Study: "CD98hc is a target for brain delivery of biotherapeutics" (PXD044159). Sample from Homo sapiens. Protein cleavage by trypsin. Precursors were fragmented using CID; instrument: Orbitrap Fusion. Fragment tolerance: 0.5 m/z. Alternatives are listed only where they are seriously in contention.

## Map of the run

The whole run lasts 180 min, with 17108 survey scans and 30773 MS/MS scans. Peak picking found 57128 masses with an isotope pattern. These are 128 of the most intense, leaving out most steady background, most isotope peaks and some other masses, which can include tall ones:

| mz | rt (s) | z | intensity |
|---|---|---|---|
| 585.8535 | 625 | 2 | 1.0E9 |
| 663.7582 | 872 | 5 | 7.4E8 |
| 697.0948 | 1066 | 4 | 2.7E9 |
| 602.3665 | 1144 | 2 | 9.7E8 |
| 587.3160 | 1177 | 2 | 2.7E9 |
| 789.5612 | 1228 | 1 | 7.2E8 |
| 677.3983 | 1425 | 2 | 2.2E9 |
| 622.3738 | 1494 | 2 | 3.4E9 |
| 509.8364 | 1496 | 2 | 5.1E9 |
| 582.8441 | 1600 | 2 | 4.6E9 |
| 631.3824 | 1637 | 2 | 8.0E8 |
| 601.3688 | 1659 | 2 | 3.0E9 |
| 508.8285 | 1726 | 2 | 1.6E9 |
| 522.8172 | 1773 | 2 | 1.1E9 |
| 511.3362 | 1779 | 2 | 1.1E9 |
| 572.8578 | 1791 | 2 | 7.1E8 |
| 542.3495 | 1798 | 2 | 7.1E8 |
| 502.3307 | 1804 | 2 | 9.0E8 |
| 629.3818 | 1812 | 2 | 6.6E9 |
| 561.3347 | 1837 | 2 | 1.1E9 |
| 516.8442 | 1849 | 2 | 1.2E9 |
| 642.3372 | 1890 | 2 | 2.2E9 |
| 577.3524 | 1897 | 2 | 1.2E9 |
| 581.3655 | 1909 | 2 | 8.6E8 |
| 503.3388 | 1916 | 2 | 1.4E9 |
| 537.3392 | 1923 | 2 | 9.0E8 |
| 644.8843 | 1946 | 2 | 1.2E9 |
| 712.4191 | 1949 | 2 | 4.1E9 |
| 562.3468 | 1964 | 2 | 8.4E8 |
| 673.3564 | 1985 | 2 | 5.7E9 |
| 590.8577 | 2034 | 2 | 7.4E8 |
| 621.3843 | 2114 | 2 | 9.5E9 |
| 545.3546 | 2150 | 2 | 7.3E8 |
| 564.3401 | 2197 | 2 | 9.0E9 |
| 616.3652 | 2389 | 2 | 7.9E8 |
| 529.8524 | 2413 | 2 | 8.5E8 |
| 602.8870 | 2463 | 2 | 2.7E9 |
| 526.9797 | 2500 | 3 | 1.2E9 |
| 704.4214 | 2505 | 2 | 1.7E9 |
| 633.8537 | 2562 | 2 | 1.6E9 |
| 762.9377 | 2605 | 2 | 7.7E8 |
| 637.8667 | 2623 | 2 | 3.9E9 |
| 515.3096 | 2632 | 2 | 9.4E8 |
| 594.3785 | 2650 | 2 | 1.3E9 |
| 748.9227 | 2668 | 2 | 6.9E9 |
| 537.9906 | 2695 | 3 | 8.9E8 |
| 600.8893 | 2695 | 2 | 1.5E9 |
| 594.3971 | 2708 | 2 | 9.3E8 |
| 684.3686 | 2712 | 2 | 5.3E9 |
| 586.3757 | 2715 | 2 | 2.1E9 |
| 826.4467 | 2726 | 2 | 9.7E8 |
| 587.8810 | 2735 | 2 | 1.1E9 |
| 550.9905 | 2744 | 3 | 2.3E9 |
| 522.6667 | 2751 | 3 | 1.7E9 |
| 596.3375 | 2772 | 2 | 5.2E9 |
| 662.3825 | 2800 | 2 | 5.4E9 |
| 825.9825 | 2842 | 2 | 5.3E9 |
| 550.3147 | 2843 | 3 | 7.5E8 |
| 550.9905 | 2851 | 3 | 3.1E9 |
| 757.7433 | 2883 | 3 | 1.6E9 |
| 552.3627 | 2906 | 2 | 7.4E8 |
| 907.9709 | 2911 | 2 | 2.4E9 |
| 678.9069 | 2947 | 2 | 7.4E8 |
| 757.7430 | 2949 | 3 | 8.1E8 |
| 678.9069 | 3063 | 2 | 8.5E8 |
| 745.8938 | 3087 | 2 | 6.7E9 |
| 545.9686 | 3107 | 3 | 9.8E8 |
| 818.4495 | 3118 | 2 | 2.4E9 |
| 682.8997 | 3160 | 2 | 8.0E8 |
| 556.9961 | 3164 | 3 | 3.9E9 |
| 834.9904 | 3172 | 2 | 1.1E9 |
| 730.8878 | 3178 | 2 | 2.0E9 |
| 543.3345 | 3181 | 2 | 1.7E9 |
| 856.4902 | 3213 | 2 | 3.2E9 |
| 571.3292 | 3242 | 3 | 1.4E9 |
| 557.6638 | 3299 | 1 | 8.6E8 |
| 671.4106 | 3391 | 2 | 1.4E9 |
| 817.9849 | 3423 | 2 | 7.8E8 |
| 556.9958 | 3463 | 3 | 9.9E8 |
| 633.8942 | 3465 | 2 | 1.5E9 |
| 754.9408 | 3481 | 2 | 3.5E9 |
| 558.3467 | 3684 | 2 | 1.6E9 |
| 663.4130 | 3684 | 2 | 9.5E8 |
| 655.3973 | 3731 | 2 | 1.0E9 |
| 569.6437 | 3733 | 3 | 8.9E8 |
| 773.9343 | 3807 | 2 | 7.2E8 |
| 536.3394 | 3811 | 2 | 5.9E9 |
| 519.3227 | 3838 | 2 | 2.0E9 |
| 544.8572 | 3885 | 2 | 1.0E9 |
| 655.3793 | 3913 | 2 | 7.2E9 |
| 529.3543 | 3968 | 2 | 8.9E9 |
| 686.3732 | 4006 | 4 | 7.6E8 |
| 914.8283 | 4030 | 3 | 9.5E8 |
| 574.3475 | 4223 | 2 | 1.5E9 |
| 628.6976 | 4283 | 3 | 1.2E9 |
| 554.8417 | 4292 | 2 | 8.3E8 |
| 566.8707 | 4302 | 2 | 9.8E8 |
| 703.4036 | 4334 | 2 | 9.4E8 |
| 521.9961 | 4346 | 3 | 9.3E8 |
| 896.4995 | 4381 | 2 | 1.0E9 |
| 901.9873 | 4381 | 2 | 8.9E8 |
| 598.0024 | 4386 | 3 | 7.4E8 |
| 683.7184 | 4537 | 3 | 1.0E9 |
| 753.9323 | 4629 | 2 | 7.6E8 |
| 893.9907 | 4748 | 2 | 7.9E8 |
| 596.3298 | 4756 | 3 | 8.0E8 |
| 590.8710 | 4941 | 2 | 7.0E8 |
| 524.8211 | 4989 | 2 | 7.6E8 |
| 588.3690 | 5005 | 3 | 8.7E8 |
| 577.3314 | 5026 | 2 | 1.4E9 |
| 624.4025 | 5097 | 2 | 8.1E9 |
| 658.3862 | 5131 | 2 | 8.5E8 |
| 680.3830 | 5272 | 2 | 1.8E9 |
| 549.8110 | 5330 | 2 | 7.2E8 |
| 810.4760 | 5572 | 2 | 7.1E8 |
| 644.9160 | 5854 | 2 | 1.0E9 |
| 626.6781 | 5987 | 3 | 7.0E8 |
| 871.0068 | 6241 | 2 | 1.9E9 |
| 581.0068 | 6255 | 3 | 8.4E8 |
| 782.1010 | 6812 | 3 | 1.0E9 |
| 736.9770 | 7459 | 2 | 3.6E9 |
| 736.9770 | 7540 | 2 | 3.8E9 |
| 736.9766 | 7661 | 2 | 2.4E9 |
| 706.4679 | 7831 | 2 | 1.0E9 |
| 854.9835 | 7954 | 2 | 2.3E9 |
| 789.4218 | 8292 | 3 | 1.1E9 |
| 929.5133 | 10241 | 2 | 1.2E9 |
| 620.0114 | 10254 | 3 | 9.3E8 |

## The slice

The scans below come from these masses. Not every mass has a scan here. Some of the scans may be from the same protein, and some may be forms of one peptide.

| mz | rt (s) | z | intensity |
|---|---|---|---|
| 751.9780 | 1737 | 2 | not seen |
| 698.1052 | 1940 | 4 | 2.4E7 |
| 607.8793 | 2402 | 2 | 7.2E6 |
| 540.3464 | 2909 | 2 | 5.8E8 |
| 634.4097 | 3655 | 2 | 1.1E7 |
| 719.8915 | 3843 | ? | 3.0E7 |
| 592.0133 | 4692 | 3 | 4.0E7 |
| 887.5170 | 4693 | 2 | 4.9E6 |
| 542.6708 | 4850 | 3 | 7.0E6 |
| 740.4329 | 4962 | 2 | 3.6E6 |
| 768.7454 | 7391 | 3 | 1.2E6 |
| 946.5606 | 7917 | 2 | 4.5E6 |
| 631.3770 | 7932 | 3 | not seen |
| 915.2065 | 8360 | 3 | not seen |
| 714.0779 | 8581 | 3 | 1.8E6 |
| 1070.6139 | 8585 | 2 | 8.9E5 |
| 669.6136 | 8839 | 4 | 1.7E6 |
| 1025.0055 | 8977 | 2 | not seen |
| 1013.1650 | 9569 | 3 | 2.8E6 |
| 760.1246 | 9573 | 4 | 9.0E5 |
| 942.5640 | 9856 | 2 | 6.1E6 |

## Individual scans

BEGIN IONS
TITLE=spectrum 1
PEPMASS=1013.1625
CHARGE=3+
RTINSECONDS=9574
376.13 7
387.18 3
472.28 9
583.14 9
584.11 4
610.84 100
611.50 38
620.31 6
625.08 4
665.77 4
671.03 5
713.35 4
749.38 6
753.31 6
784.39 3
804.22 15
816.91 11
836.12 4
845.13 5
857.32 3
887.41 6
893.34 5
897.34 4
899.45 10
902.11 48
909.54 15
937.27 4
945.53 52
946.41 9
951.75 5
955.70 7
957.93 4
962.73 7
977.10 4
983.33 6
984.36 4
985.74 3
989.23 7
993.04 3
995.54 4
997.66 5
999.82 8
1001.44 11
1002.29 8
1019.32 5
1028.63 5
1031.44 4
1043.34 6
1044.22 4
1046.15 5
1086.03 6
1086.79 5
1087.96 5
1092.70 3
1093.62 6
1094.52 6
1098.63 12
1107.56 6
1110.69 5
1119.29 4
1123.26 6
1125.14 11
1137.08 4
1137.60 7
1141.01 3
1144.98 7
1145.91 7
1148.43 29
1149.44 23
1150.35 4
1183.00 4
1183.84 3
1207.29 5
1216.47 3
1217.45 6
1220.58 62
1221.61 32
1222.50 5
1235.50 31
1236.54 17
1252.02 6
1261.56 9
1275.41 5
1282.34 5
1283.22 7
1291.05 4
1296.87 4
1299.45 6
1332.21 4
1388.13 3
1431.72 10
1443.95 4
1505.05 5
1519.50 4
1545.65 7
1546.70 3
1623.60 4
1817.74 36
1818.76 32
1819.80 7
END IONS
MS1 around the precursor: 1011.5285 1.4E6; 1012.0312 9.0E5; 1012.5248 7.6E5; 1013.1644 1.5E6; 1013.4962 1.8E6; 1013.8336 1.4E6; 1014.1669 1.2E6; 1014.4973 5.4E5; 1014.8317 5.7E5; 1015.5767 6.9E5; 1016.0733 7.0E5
Candidates: {"[Acetyl]-MNHTVQTFFSPVNSGQPPNYEMLK[TMT6plex]": "firm"}
Annotated peaks:
376.13	y1
472.28	y2-NH3
610.84	y8²⁺
620.31	y3
749.38	y4
753.31	b6
804.22	y12²⁺
816.91	b14²⁺
902.11	y14²⁺
909.54	b16²⁺
945.53	y15²⁺
957.93	b17²⁺
1001.44	b8
1002.29	b8 iso1
1092.70	y17²⁺
1144.98	b20²⁺
1148.43	b9
1149.44	b9 iso1
1207.29	y19²⁺
1217.45	b10-H2O
1220.58	y8
1221.61	y8 iso1
1235.50	b10
1236.54	b10 iso1
1431.72	b12
1545.65	b13
1546.70	b13 iso1
1817.74	b16
1818.76	b16 iso1

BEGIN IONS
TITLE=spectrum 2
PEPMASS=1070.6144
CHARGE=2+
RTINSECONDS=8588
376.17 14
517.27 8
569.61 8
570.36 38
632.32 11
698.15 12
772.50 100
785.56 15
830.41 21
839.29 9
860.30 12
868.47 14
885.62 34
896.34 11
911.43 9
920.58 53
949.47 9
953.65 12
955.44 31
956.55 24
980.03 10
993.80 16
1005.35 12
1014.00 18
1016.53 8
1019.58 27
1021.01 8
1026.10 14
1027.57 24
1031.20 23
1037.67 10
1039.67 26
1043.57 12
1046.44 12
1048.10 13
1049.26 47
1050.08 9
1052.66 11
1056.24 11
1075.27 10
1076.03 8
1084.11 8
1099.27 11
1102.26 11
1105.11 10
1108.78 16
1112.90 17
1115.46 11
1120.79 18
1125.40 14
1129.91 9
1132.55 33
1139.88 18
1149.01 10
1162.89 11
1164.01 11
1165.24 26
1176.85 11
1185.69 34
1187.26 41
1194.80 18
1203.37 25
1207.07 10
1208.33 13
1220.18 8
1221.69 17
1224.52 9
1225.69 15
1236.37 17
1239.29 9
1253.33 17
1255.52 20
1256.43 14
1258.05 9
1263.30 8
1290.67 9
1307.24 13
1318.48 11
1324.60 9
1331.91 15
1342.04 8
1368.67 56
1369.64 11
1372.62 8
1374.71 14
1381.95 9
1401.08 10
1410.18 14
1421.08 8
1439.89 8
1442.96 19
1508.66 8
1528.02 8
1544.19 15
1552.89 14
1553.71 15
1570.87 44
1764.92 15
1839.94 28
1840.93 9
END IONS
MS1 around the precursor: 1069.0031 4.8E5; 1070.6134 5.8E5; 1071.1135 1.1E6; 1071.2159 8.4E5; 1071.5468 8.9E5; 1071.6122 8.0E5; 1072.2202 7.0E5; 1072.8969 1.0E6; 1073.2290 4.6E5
Candidates: {"[TMT6plex]-APGDQAWTQALPSVIK[TMT6plex]": "firm"}
Annotated peaks:
376.17	y1
570.36	b4 or y3-H2O
772.50	y5
885.62	y6
920.58	y15²⁺
955.44	b7
956.55	y7
1185.69	y9
1255.52	b10
1256.43	b10 iso1
1368.67	b11
1369.64	b11 iso1
1442.96	y11
1552.89	y12-H2O or b13
1570.87	y12
1764.92	b15
1839.94	y15
1840.93	y15 iso1

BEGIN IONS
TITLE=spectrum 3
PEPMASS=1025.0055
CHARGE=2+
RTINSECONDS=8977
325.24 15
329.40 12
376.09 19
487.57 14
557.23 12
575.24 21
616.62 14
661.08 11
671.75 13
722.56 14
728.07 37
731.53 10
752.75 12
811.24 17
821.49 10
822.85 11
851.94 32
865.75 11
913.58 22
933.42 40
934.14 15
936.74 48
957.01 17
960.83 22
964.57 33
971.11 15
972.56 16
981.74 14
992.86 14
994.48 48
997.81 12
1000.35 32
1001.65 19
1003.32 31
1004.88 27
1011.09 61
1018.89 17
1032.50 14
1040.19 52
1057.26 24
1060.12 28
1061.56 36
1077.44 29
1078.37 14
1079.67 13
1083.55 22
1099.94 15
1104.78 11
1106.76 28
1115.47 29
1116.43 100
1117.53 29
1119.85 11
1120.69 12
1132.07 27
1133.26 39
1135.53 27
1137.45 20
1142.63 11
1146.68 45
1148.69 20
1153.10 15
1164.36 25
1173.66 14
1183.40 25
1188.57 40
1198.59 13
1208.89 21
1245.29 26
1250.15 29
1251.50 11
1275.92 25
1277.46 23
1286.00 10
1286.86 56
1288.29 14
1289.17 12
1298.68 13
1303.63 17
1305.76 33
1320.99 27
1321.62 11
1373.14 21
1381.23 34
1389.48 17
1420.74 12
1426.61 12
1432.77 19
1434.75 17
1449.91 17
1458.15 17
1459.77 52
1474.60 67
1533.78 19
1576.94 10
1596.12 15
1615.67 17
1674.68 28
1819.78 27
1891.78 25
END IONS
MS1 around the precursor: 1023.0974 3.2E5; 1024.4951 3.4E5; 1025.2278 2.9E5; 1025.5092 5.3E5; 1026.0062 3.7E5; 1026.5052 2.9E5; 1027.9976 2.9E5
Candidates: {"[TMT6plex]-GFMYWSDWGDQAK[TMT6plex]": "good"}
Annotated peaks:
376.09	y1
557.23	y3-H2O
575.24	y3
728.07	b4
933.42	y6
1116.43	b7
1117.53	b7 iso1
1135.53	y8
1321.62	y9
1474.60	b10
1615.67	y11

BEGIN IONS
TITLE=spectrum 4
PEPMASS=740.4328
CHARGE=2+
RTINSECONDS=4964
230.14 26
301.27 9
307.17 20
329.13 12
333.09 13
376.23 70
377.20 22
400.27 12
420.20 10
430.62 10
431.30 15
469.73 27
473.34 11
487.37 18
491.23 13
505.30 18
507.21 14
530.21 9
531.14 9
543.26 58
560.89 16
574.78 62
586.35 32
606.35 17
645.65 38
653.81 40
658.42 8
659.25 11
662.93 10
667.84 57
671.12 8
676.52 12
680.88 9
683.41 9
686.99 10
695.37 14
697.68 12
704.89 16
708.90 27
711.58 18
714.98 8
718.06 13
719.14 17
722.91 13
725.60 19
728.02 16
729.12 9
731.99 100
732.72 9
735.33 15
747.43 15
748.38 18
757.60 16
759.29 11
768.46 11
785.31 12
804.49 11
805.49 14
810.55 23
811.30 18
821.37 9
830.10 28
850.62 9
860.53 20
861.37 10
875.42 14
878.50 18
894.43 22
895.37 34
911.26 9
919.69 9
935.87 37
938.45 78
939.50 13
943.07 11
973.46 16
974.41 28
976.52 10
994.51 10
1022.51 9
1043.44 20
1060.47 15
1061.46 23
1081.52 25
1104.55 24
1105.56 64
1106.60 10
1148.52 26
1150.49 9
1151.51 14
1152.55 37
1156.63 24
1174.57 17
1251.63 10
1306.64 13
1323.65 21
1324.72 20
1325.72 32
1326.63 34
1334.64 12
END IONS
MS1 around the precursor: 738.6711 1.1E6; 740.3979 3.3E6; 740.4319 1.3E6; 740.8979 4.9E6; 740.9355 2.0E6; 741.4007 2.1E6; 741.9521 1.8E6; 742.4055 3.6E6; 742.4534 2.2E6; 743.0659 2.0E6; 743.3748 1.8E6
Candidates: {"[TMT6plex]-VASVFANADK[TMT6plex]": "firm"}
Annotated peaks:
301.27	a1
329.13	b1
376.23	y1
377.20	y1 iso1
400.27	b2
487.37	b3
491.23	y2
586.35	b4
676.52	y4
747.43	y5
804.49	b6
894.43	y6
1104.55	b9
1151.51	y9

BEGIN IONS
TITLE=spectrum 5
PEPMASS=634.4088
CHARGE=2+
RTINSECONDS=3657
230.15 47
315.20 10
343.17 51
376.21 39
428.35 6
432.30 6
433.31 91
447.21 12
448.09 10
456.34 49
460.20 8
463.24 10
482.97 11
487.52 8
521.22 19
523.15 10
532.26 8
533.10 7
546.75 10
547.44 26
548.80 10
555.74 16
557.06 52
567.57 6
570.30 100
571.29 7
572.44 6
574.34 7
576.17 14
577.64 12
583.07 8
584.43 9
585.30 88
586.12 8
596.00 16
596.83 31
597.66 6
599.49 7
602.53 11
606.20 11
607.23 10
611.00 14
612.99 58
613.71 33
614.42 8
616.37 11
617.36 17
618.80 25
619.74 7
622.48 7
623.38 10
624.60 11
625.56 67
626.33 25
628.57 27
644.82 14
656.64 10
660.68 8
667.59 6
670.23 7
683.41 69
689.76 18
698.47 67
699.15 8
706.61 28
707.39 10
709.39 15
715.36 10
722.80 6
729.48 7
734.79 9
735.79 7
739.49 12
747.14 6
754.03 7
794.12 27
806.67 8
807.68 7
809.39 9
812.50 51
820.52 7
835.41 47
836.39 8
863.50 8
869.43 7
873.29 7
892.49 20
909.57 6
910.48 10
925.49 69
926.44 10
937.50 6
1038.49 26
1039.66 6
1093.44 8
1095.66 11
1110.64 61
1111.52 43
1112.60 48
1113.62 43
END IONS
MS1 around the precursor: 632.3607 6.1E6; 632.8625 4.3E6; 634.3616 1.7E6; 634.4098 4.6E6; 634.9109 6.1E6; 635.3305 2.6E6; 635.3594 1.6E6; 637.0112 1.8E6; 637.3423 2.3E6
Candidates: {"[TMT6plex]-LIEIHGK[TMT6plex]": "firm"}
Annotated peaks:
315.20	a1
343.17	b1
376.21	y1
428.35	a2
433.31	y2
456.34	b2
463.24	y6²⁺
570.30	y3
571.29	y3 iso1
585.30	b3
586.12	b3 iso1
625.56	p-H2O²⁺
683.41	y4
698.47	b4
812.50	y5
835.41	b5
836.39	b5 iso1
892.49	b6
925.49	y6
926.44	y6 iso1

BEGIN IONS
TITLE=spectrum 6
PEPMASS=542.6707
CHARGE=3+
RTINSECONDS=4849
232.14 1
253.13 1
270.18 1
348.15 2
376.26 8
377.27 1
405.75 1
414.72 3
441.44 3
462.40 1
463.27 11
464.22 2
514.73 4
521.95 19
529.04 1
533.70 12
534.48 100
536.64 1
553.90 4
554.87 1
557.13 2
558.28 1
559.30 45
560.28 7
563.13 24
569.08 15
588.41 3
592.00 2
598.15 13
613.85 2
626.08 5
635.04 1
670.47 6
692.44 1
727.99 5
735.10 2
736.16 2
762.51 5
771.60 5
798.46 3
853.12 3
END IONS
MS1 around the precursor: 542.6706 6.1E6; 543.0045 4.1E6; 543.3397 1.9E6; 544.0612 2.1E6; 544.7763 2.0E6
Candidates: {"[TMT6plex]-LTDIRPIPDK[TMT6plex]": "fair"}
Annotated peaks:
376.26	y1
377.27	y1 iso1
414.72	b5²⁺
463.27	b6²⁺
534.48	y7²⁺
559.30	b3
560.28	b3 iso1
588.41	y3
592.00	y8²⁺
626.08	b9²⁺
798.46	y5

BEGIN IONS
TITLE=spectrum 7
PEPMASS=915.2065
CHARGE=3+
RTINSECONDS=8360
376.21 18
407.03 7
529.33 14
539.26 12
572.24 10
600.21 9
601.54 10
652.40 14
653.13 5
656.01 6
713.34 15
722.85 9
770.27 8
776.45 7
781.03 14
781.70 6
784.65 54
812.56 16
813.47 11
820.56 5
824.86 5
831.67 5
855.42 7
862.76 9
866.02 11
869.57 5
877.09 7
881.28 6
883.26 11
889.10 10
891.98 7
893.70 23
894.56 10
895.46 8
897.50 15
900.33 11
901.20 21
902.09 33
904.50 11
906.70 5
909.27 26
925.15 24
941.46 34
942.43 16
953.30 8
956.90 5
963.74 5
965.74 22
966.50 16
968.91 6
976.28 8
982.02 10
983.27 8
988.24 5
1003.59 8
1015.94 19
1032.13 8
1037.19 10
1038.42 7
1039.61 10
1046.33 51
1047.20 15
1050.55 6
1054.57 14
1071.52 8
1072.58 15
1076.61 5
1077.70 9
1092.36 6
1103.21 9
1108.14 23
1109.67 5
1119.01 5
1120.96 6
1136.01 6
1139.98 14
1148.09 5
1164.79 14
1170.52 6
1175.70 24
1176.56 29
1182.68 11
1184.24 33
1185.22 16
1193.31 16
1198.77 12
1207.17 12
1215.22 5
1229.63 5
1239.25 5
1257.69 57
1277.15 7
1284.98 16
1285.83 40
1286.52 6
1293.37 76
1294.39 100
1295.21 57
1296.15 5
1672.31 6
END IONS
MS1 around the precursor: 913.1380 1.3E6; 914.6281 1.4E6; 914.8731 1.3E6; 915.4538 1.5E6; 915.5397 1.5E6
Candidates: no peptide assigned

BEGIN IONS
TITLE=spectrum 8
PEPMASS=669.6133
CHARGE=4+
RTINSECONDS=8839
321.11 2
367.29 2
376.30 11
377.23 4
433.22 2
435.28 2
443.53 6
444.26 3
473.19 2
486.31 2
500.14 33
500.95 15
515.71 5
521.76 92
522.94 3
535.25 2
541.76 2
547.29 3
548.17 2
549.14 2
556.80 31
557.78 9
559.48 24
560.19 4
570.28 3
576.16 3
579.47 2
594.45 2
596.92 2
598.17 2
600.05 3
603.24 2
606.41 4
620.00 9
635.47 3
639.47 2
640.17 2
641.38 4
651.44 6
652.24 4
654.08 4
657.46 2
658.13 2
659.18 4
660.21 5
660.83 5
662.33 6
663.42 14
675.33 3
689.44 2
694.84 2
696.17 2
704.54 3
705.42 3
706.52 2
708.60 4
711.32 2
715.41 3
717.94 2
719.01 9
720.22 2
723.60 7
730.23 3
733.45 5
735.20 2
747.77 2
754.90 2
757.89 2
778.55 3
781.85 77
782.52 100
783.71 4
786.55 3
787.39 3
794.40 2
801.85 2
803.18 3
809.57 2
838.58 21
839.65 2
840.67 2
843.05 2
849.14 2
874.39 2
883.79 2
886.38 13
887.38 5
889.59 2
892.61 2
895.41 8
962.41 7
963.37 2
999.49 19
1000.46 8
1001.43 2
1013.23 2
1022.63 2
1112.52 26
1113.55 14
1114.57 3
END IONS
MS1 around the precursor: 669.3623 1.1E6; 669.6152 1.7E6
Candidates: {"[TMT6plex]-SQYDYILPQVSFTAVGYHK[TMT6plex] via the M+1 peak": "firm"}
Annotated peaks:
376.30	y1
377.23	y1 iso1
521.76	y12³⁺
556.80	b7²⁺
559.48	y13³⁺
620.00	y9²⁺
715.41	y4-H2O
719.01	b10²⁺
781.85	y12²⁺
838.58	y13²⁺
886.38	b5
887.38	b5 iso1
895.41	y14²⁺
999.49	b6
1000.46	b6 iso1
1112.52	b7
1113.55	b7 iso1

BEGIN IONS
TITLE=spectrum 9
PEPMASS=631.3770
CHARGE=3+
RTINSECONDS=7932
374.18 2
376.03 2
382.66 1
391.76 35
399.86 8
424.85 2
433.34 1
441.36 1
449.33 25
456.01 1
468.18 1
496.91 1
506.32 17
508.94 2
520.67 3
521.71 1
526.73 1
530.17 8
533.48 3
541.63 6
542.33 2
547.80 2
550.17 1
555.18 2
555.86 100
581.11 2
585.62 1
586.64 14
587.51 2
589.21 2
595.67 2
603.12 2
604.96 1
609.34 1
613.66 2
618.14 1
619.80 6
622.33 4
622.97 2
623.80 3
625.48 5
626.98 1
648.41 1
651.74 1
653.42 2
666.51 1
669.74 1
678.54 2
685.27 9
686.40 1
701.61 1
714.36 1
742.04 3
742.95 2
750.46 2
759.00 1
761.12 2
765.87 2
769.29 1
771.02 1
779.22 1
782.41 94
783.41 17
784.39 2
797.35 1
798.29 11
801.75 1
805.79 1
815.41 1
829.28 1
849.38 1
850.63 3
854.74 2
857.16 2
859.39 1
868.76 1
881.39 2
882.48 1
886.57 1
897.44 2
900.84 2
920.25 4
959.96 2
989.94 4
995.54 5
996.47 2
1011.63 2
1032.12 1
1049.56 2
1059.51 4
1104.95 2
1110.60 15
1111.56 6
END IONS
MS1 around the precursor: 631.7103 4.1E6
Candidates: {"[TMT6plex]-DIQVIVNVPPTIQAR": "firm"}
Annotated peaks:
391.76	y7²⁺
399.86	b5²⁺
449.33	b6²⁺
506.32	b7²⁺
547.80	y10²⁺
555.86	b8²⁺
625.48	p-H2O³⁺
685.27	y6 or b4
782.41	y7
783.41	y7 iso1
798.29	b5
995.54	y9
996.47	y9 iso1
1011.63	b7
1110.60	b8
1111.56	b8 iso1

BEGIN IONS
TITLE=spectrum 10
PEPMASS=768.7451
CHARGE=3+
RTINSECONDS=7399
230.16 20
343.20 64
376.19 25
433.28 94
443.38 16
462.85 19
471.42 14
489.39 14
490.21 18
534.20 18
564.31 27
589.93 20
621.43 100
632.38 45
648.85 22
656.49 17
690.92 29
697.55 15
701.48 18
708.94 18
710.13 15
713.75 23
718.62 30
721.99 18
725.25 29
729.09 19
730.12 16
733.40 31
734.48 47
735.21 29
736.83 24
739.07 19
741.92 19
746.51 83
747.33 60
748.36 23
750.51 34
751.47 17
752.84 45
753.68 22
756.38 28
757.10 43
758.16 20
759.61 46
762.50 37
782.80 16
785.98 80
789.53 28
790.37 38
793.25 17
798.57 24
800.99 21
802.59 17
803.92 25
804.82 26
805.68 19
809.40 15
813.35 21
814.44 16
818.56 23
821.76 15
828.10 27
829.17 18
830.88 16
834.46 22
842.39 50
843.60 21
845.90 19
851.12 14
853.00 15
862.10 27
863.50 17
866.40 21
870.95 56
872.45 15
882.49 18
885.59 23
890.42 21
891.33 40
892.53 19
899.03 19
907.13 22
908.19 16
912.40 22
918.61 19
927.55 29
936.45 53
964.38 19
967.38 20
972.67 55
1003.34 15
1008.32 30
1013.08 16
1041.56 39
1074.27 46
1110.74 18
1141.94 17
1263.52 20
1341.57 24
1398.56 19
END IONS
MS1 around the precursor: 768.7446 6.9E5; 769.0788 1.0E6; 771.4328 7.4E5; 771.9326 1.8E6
Candidates: {"[TMT6plex]-IPGISSTGVGDGGNELGMGK[TMT6plex]": "firm"}
Annotated peaks:
343.20	b1
376.19	y1
433.28	y2
489.39	y7²⁺
564.31	y3
621.43	y4
632.38	y11²⁺
734.48	y5
785.98	b15²⁺
842.39	b16²⁺
862.10	b17-H2O²⁺
863.50	y6
870.95	b17²⁺
885.59	b7
927.55	b18-H2O²⁺
936.45	b18²⁺
1041.56	b9
1263.52	y11

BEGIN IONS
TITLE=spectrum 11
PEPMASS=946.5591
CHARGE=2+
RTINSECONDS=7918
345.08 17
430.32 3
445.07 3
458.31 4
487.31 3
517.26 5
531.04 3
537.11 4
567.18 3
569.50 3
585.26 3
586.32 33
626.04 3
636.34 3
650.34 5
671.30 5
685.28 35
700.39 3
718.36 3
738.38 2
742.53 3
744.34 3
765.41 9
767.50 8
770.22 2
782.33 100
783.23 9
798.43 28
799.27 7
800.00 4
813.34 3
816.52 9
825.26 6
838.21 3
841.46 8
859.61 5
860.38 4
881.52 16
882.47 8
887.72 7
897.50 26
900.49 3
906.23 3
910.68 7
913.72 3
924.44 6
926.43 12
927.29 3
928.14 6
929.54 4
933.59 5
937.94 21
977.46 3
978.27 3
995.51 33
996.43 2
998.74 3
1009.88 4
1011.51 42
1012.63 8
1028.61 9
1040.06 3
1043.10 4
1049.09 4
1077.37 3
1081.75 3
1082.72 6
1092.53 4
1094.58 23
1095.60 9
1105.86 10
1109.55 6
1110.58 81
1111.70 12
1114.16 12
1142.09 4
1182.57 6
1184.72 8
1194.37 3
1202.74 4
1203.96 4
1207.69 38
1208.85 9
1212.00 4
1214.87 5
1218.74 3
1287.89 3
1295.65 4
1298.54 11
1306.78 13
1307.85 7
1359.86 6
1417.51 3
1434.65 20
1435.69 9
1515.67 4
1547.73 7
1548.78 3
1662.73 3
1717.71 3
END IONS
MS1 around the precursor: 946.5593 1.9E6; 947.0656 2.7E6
The same neutral mass as scan 9, in a different charge state and at about the same time. Shared peaks include scan 9's b5, b7, b8, y7 and y9.
Candidates: {"[TMT6plex]-DIQVIVNVPPTIQAR": "firm"}
Annotated peaks:
345.08	b1
430.32	a2
458.31	b2
487.31	y4
586.32	b3
685.28	y6 or b4
765.41	y7-NH3 or y14-H2O²⁺
782.33	y7
783.23	y7 iso1
798.43	b5
799.27	b5 iso1
881.52	y8
882.47	y8 iso1
897.50	b6
977.46	y9-H2O
995.51	y9
996.43	y9 iso1
1011.51	b7
1012.63	b7 iso1
1092.53	b8-H2O
1094.58	y10
1095.60	y10 iso1
1110.58	b8
1111.70	b8 iso1
1207.69	y11
1208.85	y11 iso1
1306.78	y12
1307.85	y12 iso1
1434.65	y13
1435.69	y13 iso1

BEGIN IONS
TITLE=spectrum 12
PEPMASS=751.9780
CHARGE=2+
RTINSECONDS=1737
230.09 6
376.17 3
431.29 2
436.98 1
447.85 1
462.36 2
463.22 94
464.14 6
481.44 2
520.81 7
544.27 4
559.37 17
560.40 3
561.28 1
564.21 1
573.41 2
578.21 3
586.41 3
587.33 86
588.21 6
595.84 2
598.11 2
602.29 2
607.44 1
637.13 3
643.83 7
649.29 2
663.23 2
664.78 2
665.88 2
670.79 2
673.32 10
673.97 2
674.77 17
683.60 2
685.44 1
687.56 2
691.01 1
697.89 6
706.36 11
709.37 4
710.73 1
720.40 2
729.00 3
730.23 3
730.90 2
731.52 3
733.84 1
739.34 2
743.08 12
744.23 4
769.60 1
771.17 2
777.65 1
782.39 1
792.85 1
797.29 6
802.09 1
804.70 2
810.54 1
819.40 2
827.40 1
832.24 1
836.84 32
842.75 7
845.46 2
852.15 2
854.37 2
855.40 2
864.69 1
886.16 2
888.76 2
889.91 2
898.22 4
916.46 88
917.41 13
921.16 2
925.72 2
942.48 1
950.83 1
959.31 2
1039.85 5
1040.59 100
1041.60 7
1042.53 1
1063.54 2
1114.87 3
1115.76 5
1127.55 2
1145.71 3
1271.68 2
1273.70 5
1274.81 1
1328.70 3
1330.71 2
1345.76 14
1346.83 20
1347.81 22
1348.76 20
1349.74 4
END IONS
Candidates: {"[TMT6plex]-K[TMT6plex]PIGADSK[TMT6plex]": "firm"}
Annotated peaks:
376.17	y1
463.22	y2
464.14	y2 iso1
559.37	a1
578.21	y3
587.33	b1
588.21	b1 iso1
706.36	y5
743.08	p-H2O²⁺
854.37	b4
916.46	y7
917.41	y7 iso1
1040.59	b6
1041.60	b6 iso1
1127.55	b7

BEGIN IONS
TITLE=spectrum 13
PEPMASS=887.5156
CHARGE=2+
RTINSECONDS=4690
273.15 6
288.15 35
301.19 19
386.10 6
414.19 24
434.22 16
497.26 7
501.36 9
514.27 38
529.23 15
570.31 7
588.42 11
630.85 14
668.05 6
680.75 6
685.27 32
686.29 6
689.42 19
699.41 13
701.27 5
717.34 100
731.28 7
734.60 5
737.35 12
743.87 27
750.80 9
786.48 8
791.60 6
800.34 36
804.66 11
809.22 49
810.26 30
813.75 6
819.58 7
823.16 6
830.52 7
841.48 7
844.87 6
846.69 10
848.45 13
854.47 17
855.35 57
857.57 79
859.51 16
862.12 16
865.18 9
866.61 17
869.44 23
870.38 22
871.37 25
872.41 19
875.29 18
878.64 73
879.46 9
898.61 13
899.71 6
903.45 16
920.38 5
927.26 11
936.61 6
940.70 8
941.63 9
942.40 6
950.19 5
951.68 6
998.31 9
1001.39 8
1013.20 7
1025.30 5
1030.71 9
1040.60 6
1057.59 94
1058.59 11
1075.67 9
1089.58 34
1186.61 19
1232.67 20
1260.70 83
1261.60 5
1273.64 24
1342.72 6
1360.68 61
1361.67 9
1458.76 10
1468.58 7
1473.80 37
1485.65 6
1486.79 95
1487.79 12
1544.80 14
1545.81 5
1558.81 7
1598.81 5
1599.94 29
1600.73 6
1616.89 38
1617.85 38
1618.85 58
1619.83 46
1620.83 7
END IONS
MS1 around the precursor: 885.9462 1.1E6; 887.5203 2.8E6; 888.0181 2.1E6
Candidates: {"[TMT6plex]-ALSSEWK[TMT6plex]PEIR": "firm"}
Annotated peaks:
273.15	a1
288.15	y2
301.19	b1
386.10	a2
414.19	b2
497.26	y4-NH3
501.36	b3
514.27	y4
529.23	y6²⁺
570.31	b4-H2O
588.42	b4
630.85	b7²⁺
680.75	y9²⁺
699.41	b5-H2O
717.34	b5
737.35	y10²⁺
743.87	b9²⁺
800.34	b10²⁺
854.47	y5-NH3
871.37	y5
878.64	p-H2O²⁺
903.45	b6
1040.60	y6-NH3
1057.59	y6
1058.59	y6 iso1
1186.61	y7
1232.67	a7
1260.70	b7
1261.60	b7 iso1
1273.64	y8
1342.72	y9-H2O
1360.68	y9
1361.67	y9 iso1
1458.76	a9
1473.80	y10
1486.79	b9
1487.79	b9 iso1
1599.94	b10

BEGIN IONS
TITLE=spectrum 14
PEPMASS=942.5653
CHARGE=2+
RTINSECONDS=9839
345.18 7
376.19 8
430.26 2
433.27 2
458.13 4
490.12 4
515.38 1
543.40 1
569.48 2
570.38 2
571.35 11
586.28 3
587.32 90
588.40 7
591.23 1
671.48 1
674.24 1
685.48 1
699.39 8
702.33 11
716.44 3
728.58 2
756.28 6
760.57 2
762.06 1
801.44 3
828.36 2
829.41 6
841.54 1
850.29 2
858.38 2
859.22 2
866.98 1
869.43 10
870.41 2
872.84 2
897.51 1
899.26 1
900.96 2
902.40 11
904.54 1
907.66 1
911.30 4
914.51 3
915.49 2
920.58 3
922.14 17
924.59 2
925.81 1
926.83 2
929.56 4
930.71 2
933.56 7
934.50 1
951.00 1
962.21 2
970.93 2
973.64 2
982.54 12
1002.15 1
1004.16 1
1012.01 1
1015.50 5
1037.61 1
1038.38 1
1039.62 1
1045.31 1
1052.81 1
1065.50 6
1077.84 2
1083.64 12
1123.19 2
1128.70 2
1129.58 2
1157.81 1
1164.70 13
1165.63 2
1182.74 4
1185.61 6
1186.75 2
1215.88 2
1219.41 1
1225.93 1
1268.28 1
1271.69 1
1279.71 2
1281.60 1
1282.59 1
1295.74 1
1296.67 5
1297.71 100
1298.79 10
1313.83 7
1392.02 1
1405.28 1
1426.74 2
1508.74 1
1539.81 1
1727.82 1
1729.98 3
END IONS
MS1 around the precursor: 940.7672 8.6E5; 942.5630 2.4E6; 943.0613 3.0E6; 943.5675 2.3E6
Candidates: {"[TMT6plex]-DLIQGLLTVDPNK[TMT6plex]": "firm"}
Annotated peaks:
345.18	b1
376.19	y1
458.13	b2
490.12	y2
571.35	b3
587.32	y3
588.40	y3 iso1
699.39	b4
702.33	y4
756.28	b5
801.44	y5
869.43	b6
870.41	b6 iso1
902.40	y6
933.56	p-H2O²⁺
982.54	b7
1015.50	y7
1065.50	b8-H2O
1083.64	b8
1128.70	y8
1129.58	y8 iso1
1164.70	b9-H2O
1182.74	b9
1185.61	y9
1186.75	y9 iso1
1296.67	y10-NH3
1297.71	b10
1298.79	b10 iso1
1313.83	y10
1426.74	y11

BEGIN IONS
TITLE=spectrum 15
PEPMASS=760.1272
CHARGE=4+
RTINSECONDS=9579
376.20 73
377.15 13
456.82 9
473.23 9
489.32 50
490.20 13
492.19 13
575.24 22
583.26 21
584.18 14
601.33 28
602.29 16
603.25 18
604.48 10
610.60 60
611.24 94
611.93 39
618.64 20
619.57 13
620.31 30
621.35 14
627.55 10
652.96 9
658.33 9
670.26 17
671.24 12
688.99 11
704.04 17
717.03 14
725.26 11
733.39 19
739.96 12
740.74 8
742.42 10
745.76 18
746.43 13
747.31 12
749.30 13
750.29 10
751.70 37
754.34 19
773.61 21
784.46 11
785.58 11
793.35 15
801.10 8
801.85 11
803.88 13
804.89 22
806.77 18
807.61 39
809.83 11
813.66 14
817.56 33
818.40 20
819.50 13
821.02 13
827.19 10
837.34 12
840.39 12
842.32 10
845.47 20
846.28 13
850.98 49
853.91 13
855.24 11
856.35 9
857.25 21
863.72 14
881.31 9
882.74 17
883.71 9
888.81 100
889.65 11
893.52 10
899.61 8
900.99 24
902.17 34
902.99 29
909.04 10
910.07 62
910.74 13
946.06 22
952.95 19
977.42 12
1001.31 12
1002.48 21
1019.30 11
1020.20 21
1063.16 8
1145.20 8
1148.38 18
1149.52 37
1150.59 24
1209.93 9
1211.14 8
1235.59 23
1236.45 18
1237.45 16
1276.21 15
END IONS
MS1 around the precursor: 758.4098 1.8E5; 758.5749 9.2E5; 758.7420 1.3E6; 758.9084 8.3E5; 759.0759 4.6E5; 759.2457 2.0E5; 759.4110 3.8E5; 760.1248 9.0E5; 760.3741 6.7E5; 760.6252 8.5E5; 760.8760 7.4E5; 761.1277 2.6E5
Same neutral mass as scan 1, at another charge and at about the same time. Shared peaks include that scan's b9, b10, b20²⁺, y1, y3, y4, y12²⁺ and y14²⁺.
Candidates: {"[Acetyl]-MNHTVQTFFSPVNSGQPPNYEMLK[TMT6plex]": "firm"}
Annotated peaks:
376.20	y1
377.15	y1 iso1
489.32	y2
490.20	y2 iso1
620.31	y3
621.35	y3 iso1
749.30	y4
773.61	b13²⁺
803.88	y12²⁺
845.47	b15²⁺
902.17	y14²⁺
1001.31	b8
1019.30	y16²⁺
1145.20	b20²⁺
1148.38	b9
1235.59	b10
1236.45	b10 iso1

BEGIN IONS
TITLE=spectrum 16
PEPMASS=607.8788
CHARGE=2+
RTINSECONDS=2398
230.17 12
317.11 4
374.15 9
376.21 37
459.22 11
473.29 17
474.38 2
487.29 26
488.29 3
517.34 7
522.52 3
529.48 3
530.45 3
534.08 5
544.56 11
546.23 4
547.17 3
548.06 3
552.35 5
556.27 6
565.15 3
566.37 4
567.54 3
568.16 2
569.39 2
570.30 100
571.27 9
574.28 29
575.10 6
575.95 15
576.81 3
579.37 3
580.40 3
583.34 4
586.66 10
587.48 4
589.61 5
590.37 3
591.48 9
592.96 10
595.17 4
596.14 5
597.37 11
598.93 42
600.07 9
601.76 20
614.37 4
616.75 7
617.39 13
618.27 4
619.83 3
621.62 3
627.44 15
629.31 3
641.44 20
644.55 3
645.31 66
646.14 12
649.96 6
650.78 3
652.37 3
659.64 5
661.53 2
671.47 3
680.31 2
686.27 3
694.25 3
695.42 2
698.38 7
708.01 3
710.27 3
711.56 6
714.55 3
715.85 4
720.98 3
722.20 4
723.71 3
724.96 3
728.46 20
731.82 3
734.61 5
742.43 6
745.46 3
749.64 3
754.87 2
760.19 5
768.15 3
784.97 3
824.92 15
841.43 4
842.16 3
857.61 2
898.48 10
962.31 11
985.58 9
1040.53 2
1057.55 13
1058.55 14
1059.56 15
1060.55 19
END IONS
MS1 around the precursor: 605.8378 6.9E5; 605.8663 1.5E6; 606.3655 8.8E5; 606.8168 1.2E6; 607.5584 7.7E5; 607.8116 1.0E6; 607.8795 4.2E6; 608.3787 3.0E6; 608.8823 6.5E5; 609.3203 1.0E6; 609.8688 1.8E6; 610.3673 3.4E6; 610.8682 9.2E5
Candidates: {"[TMT6plex]-SGLSAPPK[TMT6plex]": "firm"}
Annotated peaks:
317.11	b1
374.15	b2
376.21	y1
459.22	a3
473.29	y2
474.38	y2 iso1
487.29	b3
488.29	b3 iso1
552.35	y3-H2O
556.27	b4-H2O
570.30	y3
571.27	y3 iso1
574.28	b4
575.10	b4 iso1
598.93	p-H2O²⁺
641.44	y4
645.31	b5
646.14	b5 iso1
728.46	y5
742.43	b6
841.43	y6
898.48	y7

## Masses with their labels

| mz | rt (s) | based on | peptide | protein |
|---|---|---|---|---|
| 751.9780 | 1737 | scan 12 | [TMT6plex]-K[TMT6plex]PIGADSK[TMT6plex] | FHL1 (or a close relative) |
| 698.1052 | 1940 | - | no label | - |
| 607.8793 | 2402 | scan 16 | [TMT6plex]-SGLSAPPK[TMT6plex] | NDUFV3 |
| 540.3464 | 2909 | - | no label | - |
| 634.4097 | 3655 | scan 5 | [TMT6plex]-LIEIHGK[TMT6plex] | NOMO1 (or a close relative) |
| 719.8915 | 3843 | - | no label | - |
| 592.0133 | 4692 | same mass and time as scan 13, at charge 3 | [TMT6plex]-ALSSEWK[TMT6plex]PEIR | NCAM1 |
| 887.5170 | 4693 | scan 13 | [TMT6plex]-ALSSEWK[TMT6plex]PEIR | NCAM1 |
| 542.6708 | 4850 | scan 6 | [TMT6plex]-LTDIRPIPDK[TMT6plex] (uncertain) | VPS50, if the peptide is right |
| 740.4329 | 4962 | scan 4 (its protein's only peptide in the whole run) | [TMT6plex]-VASVFANADK[TMT6plex] | PBRM1 (rests on one peptide) |
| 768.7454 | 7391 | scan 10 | [TMT6plex]-IPGISSTGVGDGGNELGMGK[TMT6plex] | DGLUCY |
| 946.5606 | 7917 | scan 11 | [TMT6plex]-DIQVIVNVPPTIQAR | NCAM1 |
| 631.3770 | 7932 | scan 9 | [TMT6plex]-DIQVIVNVPPTIQAR | NCAM1 |
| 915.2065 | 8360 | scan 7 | no label | - |
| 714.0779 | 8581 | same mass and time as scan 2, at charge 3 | [TMT6plex]-APGDQAWTQALPSVIK[TMT6plex] | DGLUCY |
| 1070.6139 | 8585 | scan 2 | [TMT6plex]-APGDQAWTQALPSVIK[TMT6plex] | DGLUCY |
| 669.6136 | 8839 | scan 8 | [TMT6plex]-SQYDYILPQVSFTAVGYHK[TMT6plex] via the M+1 peak | NOMO1 (or a close relative) |
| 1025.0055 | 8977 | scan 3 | [TMT6plex]-GFMYWSDWGDQAK[TMT6plex] | LRP8 |
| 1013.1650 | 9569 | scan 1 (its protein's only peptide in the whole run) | [Acetyl]-MNHTVQTFFSPVNSGQPPNYEMLK[TMT6plex] | IFITM3 (or a close relative) (rests on one peptide) |
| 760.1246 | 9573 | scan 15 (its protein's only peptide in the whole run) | [Acetyl]-MNHTVQTFFSPVNSGQPPNYEMLK[TMT6plex] | IFITM3 (or a close relative) (rests on one peptide) |
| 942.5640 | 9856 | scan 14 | [TMT6plex]-DLIQGLLTVDPNK[TMT6plex] | RPS6KA5 |

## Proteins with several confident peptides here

- Scans 2 and 10: 2 peptides of D-glutamate cyclase, mitochondrial (DGLUCY, Q7Z3D6). These scans cover residues 470-489 and 552-567 of its 616 residues.
- Scans 5 and 8: 2 peptides of BOS complex subunit NOMO1 (NOMO1, Q15155). These scans cover residues 792-798 and 1121-1139 of its 1222 residues. Each could also come from a close relative.
- Scans 9, 11 and 13: 2 peptides of Neural cell adhesion molecule 1 (NCAM1, P13591). These scans cover residues 203-217 and 651-661 of its 858 residues.